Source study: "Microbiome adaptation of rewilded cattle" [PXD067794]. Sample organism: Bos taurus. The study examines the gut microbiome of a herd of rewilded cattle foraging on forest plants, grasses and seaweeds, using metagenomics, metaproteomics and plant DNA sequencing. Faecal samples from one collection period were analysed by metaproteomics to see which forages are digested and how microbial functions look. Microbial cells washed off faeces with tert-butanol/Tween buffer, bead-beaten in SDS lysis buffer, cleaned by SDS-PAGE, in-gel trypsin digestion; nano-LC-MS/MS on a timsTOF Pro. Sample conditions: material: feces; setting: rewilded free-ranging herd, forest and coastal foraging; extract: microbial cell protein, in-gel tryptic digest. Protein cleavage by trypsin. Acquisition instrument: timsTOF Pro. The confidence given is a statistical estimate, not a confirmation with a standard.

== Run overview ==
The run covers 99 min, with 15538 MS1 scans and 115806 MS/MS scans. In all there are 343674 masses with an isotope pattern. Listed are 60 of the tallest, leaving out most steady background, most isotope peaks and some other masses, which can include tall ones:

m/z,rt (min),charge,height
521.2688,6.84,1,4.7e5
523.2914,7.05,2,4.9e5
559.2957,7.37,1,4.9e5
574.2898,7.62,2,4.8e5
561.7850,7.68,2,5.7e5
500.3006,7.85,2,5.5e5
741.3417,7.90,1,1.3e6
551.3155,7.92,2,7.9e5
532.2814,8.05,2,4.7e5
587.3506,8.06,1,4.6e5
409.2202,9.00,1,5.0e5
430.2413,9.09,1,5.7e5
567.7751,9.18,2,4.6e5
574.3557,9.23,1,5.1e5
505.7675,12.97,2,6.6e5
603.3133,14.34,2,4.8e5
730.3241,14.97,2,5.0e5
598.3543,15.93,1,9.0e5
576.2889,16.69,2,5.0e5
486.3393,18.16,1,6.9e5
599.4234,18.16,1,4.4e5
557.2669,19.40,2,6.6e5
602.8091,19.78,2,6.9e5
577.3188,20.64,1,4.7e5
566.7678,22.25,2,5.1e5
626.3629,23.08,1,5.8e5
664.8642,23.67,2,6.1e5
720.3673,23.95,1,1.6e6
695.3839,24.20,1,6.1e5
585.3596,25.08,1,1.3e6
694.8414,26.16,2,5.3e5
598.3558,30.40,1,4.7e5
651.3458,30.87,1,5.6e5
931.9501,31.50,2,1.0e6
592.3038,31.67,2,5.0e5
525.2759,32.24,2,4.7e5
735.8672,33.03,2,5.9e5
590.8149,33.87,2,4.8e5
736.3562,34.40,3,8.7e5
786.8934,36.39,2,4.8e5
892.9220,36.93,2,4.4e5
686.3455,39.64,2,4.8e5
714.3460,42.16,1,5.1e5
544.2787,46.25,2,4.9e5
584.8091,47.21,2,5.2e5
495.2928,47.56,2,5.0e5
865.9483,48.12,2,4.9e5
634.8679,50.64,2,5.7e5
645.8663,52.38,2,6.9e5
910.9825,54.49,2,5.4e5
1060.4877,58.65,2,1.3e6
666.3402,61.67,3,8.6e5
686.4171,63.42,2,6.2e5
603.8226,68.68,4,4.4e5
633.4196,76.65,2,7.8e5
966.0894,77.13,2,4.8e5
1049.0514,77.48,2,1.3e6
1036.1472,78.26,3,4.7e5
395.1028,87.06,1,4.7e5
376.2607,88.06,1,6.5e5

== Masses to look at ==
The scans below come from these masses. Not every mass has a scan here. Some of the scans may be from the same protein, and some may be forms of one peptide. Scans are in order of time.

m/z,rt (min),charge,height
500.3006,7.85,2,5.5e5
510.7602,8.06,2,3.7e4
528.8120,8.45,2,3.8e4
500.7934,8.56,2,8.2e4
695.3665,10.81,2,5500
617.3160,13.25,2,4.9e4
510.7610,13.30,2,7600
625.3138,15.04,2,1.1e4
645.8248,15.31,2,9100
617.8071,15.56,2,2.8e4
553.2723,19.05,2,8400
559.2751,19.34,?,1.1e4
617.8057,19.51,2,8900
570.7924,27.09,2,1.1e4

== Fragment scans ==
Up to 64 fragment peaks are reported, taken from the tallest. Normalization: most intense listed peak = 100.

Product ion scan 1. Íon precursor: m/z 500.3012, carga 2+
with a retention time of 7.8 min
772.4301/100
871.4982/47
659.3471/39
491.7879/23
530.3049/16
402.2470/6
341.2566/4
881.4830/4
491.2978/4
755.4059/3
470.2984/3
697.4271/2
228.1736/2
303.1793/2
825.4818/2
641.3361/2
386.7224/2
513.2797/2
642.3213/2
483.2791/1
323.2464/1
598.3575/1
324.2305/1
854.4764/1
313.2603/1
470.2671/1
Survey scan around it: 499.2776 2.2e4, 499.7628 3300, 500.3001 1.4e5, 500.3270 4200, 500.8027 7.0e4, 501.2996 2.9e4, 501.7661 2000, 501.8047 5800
Assignments: 303.18 y2; 402.25 y3; 530.30 y4; 659.35 y5; 772.43 y6; 386.72 y6^2; 871.50 y7; 228.17 b2; 341.26 b3; 470.30 b4; 598.36 b5; 697.43 b6; 825.48 b7; 513.28 y4-NH3; 641.34 y5-H2O; 642.32 y5-NH3; 755.41 y6-NH3; 854.48 y7-NH3; 323.25 b3-H2O; 324.23 b3-NH3; 313.26 a3; 491.30 parent-H2O^2; 491.79 parent-NH3^2
Proposed peptide: KVIEQVQR, 99%
Protein: Fibrinogen alpha chain (FGA, P02672)

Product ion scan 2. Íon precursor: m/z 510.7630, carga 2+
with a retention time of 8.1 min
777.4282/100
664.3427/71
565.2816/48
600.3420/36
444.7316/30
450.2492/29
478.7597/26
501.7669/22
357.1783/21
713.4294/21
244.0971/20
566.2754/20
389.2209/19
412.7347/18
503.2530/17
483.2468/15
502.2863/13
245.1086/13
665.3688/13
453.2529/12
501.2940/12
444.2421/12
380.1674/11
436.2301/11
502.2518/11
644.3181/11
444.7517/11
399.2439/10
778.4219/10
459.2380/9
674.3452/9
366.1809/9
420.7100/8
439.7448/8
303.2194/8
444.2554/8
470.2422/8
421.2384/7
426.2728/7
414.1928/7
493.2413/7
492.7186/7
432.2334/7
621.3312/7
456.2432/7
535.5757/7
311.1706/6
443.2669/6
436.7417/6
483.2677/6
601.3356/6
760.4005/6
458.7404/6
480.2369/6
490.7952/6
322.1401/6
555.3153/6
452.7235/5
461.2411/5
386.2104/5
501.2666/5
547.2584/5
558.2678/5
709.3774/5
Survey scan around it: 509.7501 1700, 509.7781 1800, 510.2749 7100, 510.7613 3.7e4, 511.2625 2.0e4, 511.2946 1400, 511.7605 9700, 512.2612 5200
Assignments: 303.22 y2; 450.25 y3; 565.28 y4; 664.34 y5; 777.43 y6; 389.22 y6^2; 453.25 y7^2; 244.10 b2; 357.18 b3; 456.24 b4; 547.26 y4-H2O; 713.43 y6-CH4SO; 760.40 y6-NH3; 444.24 y7-H2O^2; 444.73 y7-NH3^2; 501.77 parent-H2O^2; 502.25 parent-NH3^2
Proposed peptide: DQLVDM[Oxidation]KR, 99%
Protein: Fibrinogen alpha chain (FGA, P02672)

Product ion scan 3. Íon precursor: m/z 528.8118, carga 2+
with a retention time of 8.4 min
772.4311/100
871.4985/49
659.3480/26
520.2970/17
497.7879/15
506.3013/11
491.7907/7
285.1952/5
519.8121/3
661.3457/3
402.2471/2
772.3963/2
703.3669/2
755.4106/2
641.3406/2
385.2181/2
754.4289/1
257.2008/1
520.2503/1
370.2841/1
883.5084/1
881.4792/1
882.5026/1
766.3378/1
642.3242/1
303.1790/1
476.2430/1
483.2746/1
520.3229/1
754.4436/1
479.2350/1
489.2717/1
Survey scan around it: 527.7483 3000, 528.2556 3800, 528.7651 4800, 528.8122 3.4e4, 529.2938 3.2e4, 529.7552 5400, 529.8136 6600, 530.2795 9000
Compared with scan 1, the neutral mass is about 57.02 Da heavier. Shared peaks include that scan's y2, y3, y5, y6 and y7. Moved by the same mass: that scan's b2 to 285.20, b6 to 754.44, b7 to 882.50.
Assignments: 303.18 y2; 402.25 y3; 659.35 y5; 772.43 y6; 871.50 y7; 285.20 b2; 754.44 b6; 882.50 b7; 385.22 y3-NH3; 641.34 y5-H2O; 642.32 y5-NH3; 754.43 y6-H2O; 755.41 y6-NH3; 257.20 a2; 370.28 a3; 519.81 parent-H2O^2; 520.30 parent-NH3^2; 883.51 b7 M+1
Proposed peptide: [Carbamidomethyl]-KVIEQVQR, 75%; or K[Carbamidomethyl]VIEQVQR, 15%
The site of the modification is ambiguous.
Protein: Fibrinogen alpha chain (FGA, P02672)

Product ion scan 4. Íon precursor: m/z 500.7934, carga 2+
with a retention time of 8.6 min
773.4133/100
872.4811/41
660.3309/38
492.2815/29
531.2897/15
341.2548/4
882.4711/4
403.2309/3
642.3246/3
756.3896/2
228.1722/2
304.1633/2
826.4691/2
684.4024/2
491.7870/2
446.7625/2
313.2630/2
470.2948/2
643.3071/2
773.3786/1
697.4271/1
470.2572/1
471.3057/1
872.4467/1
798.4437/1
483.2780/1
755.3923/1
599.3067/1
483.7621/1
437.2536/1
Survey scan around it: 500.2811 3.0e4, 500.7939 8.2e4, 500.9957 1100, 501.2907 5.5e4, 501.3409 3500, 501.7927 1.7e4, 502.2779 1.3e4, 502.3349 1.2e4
Relative to scan 1, this peptide measures about 0.98 Da heavier. Recurring here: that scan's b2, b3, b4 and b6. Moved by the same mass: scan 1's b7 to 826.47, y2 to 304.16, y3 to 403.23, y4 to 531.29, y5 to 660.33.
Assignments: 304.16 y2; 403.23 y3; 531.29 y4; 660.33 y5; 773.41 y6; 872.48 y7; 228.17 b2; 341.25 b3; 470.29 b4; 697.43 b6; 826.47 b7; 642.32 y5-H2O; 643.31 y5-NH3; 756.39 y6-NH3; 313.26 a3; 491.79 parent-H2O^2; 492.28 parent-NH3^2
Proposed peptide: KVIEQVQ[Deamidated]R, 99%
Protein: Fibrinogen alpha chain (FGA, P02672)

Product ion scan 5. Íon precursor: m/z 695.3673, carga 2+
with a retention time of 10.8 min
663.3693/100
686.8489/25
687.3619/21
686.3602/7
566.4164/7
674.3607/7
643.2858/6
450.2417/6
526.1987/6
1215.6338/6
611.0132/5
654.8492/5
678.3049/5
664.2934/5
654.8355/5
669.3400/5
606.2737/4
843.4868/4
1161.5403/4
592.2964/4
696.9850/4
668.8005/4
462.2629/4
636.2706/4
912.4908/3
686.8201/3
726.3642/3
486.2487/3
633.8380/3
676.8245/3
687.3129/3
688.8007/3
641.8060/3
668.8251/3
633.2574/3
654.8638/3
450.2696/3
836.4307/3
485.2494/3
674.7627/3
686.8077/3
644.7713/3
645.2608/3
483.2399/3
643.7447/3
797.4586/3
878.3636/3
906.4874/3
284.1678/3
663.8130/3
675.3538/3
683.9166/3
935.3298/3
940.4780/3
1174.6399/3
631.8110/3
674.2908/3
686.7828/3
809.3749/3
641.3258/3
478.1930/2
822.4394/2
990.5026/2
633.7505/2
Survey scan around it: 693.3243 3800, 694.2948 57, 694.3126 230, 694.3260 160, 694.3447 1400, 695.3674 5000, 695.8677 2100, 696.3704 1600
Assignments: 450.24 y3; 485.25 b4; 940.48 b8; 1215.63 b10; 912.49 a8; 663.37 parent-CH4SO^2; 686.36 parent-H2O^2; 686.85 parent-NH3^2
Proposed peptide: NVRDQLVDM[Oxidation]KR, 90%
Protein: Fibrinogen alpha chain (FGA, P02672)

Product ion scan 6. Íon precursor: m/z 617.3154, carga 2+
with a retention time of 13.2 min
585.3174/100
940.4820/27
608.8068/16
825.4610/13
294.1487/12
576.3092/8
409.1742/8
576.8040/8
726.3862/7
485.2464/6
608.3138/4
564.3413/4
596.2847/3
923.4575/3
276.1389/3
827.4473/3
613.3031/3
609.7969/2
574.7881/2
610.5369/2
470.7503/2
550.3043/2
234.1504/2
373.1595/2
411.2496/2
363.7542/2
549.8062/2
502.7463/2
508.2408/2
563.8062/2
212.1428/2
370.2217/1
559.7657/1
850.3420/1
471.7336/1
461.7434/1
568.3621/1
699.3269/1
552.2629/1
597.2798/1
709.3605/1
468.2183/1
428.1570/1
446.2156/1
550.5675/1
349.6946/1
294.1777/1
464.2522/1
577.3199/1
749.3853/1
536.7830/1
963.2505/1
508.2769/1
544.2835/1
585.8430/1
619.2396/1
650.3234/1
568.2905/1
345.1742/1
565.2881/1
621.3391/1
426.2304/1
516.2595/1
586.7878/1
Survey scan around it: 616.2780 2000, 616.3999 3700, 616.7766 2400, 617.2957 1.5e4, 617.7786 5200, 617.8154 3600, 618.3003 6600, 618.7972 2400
Assignments: 294.15 y2; 409.17 y3; 508.24 y4; 621.34 y5; 749.39 y6; 370.22 b3; 485.25 b4; 613.30 b5; 726.39 b6; 825.46 b7; 940.48 b8; 470.75 b8^2; 276.14 y2-H2O; 345.17 y3-CH4SO; 468.22 b4-NH3; 596.28 b5-NH3; 709.36 b6-NH3; 923.46 b8-NH3; 461.74 b8-H2O^2; 585.32 parent-CH4SO^2; 608.31 parent-H2O^2; 608.81 parent-NH3^2
Proposed peptide: NVRDQLVDM[Oxidation]K, 99%
Protein: Fibrinogen alpha chain (FGA, P02672)

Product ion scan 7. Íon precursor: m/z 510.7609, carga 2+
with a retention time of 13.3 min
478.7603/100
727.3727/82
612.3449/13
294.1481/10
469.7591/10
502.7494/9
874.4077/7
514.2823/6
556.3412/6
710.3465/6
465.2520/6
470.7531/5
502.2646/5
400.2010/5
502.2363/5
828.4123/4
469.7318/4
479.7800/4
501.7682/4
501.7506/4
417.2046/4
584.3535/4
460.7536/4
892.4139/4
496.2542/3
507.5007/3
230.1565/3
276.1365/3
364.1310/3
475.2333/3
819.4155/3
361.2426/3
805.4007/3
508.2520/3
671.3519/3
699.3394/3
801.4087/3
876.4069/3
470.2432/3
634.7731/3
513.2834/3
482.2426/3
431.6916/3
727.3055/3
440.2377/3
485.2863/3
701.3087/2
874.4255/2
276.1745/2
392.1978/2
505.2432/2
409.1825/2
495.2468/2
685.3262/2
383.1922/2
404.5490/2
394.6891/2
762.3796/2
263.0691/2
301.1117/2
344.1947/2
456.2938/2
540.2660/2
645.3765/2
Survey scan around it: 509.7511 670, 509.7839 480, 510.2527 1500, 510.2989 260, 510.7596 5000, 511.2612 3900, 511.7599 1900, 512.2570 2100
Compared with scan 6, this peptide measures about 213.11 Da lighter. Shared peaks include scan 6's y2, y3 and y4. Moved by the same mass: scan 6's b5 to 400.20 (b3 here), b6 to 513.28 (b4 here), b7 to 612.34 (b5 here), b8 to 727.37 (b6 here).
Assignments: 294.15 y2; 409.18 y3; 508.25 y4; 400.20 b3; 513.28 b4; 612.34 b5; 727.37 b6; 874.41 b7; 276.14 y2-H2O; 496.25 b4-NH3; 710.35 b6-NH3; 485.29 a4; 584.35 a5; 478.76 parent-CH4SO^2; 501.75 parent-H2O^2
Proposed peptide: RDQLVDM[Oxidation]K, 98%
Protein: Fibrinogen alpha chain (FGA, P02672)

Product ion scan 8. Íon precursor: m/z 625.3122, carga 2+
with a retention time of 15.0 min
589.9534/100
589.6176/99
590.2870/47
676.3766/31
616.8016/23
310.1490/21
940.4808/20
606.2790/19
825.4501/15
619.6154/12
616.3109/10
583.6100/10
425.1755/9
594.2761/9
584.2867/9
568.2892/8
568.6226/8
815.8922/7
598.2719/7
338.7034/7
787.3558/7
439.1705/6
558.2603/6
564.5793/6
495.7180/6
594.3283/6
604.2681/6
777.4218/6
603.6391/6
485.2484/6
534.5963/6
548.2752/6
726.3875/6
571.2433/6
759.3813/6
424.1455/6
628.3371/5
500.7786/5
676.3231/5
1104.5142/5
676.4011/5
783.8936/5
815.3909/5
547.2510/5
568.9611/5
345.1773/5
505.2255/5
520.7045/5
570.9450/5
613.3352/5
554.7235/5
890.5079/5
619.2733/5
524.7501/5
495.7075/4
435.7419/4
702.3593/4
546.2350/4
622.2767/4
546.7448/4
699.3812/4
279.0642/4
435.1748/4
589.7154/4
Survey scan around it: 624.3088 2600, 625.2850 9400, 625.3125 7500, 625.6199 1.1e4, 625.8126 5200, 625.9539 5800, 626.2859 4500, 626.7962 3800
Relative to scan 6, this peptide measures about 15.99 Da heavier. Shared peaks include scan 6's b4, b6, b7 and b8. Shifted by that mass: that scan's y2 to 310.15, y3 to 425.18.
Assignments: 310.15 y2; 425.18 y3; 568.29 y9^2; 485.25 b4; 726.39 b6; 825.45 b7; 940.48 b8; 616.31 parent-H2O^2; 616.80 parent-NH3^2
Proposed peptide: NVRDQLVDM[Dioxidation]K, 85%; or another sequence or form, 15%
Protein: Fibrinogen alpha chain (FGA, P02672)

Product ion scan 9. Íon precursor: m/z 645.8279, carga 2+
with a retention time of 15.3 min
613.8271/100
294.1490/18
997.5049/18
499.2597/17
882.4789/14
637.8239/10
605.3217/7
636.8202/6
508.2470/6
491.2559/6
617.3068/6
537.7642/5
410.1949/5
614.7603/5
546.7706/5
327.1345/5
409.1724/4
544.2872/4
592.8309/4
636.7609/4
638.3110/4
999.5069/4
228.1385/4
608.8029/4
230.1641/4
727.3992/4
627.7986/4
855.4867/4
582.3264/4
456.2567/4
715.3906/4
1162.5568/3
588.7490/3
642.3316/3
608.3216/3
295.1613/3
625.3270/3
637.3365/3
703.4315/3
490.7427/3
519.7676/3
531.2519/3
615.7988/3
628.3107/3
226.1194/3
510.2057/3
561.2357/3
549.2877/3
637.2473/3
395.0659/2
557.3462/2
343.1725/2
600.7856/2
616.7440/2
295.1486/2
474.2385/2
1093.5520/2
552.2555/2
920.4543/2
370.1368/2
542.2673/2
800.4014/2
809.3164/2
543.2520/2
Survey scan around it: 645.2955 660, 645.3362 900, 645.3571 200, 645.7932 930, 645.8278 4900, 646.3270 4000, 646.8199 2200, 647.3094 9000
Assignments: 294.15 y2; 409.17 y3; 508.25 y4; 542.27 b4; 882.48 b7; 997.50 b8; 499.26 b8^2; 490.74 b8-NH3^2; 613.83 parent-CH4SO^2; 636.82 parent-H2O^2
Proposed peptide: [Carbamidomethyl]-NVRDQLVDM[Oxidation]K, 30%; or another sequence or form, 70%
Protein: Fibrinogen alpha chain (FGA, P02672), if the peptide is right

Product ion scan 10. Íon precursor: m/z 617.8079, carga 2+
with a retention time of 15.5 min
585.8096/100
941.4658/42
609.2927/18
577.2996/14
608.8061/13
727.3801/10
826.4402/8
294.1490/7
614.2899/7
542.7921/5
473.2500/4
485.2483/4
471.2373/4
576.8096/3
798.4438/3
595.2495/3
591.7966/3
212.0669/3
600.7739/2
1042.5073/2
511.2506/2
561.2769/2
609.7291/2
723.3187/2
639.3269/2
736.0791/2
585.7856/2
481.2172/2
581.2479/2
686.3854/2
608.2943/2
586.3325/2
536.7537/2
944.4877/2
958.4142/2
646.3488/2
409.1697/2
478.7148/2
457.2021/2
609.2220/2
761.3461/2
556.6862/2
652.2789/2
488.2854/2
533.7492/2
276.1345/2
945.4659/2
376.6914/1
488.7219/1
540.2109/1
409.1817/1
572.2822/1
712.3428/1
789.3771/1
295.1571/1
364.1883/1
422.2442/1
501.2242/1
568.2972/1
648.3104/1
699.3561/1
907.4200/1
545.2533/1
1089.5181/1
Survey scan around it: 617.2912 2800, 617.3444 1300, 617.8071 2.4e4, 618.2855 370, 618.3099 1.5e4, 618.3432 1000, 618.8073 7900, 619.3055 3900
Against scan 6, the neutral mass is about 0.99 Da heavier. The peaks in common include scan 6's b4, y2 and y3. Shifted by that mass, divided by the ion's charge: scan 6's b5 to 614.29, b6 to 727.38, b7 to 826.44, b8 to 941.47, b8^2 to 471.24.
Assignments: 294.15 y2; 409.17 y3; 511.25 y8^2; 485.25 b4; 614.29 b5; 727.38 b6; 364.19 b6^2; 826.44 b7; 941.47 b8; 471.24 b8^2; 798.44 a7; 585.81 parent-CH4SO^2; 608.81 parent-H2O^2; 609.29 parent-NH3^2
Proposed peptide: NVRDQ[Deamidated]LVDM[Oxidation]K, 98%
Protein: Fibrinogen alpha chain (FGA, P02672)

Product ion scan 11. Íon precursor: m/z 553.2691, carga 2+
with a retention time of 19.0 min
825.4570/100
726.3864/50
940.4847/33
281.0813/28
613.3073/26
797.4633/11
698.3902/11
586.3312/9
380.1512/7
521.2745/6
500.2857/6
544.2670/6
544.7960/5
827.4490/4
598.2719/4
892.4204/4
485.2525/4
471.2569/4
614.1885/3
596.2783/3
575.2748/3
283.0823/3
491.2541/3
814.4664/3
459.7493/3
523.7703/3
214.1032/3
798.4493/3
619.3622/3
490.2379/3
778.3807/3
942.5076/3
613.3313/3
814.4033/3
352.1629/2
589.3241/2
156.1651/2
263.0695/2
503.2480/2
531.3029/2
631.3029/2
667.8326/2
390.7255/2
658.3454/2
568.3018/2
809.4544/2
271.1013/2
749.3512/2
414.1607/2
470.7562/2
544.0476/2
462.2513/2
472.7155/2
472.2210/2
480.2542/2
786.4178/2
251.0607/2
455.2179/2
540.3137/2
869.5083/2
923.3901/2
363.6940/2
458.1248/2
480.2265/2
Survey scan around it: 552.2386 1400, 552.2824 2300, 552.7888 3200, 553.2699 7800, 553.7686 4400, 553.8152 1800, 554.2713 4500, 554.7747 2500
Compared with scan 6, the neutral mass is about 128.09 Da lighter. Shared peaks include scan 6's b4, b5, b6, b7 and b8. Moved by the same mass: that scan's y3 to 281.08 (y2 here), y4 to 380.15 (y3 here).
Assignments: 281.08 y2; 380.15 y3; 892.42 y7; 485.25 b4; 613.31 b5; 726.39 b6; 363.69 b6^2; 825.46 b7; 940.48 b8; 263.07 y2-H2O; 596.28 b5-NH3; 698.39 a6; 797.46 a7; 521.27 parent-CH4SO^2; 544.27 parent-H2O^2
Proposed peptide: NVRDQLVDM[Oxidation], 99%
Protein: Fibrinogen alpha chain (FGA, P02672)

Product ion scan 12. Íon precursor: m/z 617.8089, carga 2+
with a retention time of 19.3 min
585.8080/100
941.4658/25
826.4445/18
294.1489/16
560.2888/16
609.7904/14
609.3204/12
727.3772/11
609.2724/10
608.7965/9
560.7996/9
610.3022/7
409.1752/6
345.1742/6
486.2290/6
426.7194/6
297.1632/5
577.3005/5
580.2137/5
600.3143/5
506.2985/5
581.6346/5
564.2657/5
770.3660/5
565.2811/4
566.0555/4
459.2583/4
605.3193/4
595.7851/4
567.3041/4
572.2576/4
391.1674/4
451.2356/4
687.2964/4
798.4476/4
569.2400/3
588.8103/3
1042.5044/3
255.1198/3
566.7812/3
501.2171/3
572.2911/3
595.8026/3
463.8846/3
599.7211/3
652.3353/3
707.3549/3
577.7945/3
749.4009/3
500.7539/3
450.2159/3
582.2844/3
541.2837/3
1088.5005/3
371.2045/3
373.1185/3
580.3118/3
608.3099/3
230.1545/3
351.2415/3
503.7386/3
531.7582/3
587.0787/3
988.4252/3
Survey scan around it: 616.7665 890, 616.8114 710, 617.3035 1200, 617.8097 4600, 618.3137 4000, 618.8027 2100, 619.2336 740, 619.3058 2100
The same precursor as scan 10, but 4 min later. A modification may sit on another residue here, which would move the fragments between the two sites. The peaks in common include scan 10's b6, b7, b8, y2 and y3.
Assignments: 294.15 y2; 409.18 y3; 749.40 y6; 560.29 y9^2; 371.20 b3; 486.23 b4; 727.38 b6; 826.44 b7; 941.47 b8; 1088.50 b9; 345.17 y3-CH4SO; 391.17 y3-H2O; 798.45 a7; 585.81 parent-CH4SO^2; 608.80 parent-H2O^2
Proposed peptide: N[Deamidated]VRDQLVDM[Oxidation]K, 99%
Protein: Fibrinogen alpha chain (FGA, P02672)

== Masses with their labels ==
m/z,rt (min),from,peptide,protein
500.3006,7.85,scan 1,KVIEQVQR,FGA
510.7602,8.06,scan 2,DQLVDM[Oxidation]KR,FGA
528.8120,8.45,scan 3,[Carbamidomethyl]-KVIEQVQR (site uncertain),FGA
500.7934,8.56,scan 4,KVIEQVQ[Deamidated]R,FGA
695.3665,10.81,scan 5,NVRDQLVDM[Oxidation]KR,FGA
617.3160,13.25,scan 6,NVRDQLVDM[Oxidation]K,FGA
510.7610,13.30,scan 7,RDQLVDM[Oxidation]K,FGA
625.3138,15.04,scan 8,NVRDQLVDM[Dioxidation]K,FGA
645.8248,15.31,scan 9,[Carbamidomethyl]-NVRDQLVDM[Oxidation]K (only a guess),"FGA, if the peptide is right"
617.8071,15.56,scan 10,NVRDQ[Deamidated]LVDM[Oxidation]K,FGA
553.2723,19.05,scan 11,NVRDQLVDM[Oxidation],FGA
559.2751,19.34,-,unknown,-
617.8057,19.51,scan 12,N[Deamidated]VRDQLVDM[Oxidation]K,FGA
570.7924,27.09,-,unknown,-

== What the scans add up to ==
- Scans 1, 2, 3, 4, 5, 6, 7, 8, 10, 11 and 12: 6 peptides of Fibrinogen alpha chain (FGA, P02672). These scans cover residues 147-154 and 161-171 of its 615 residues. Scan 9 may belong here too.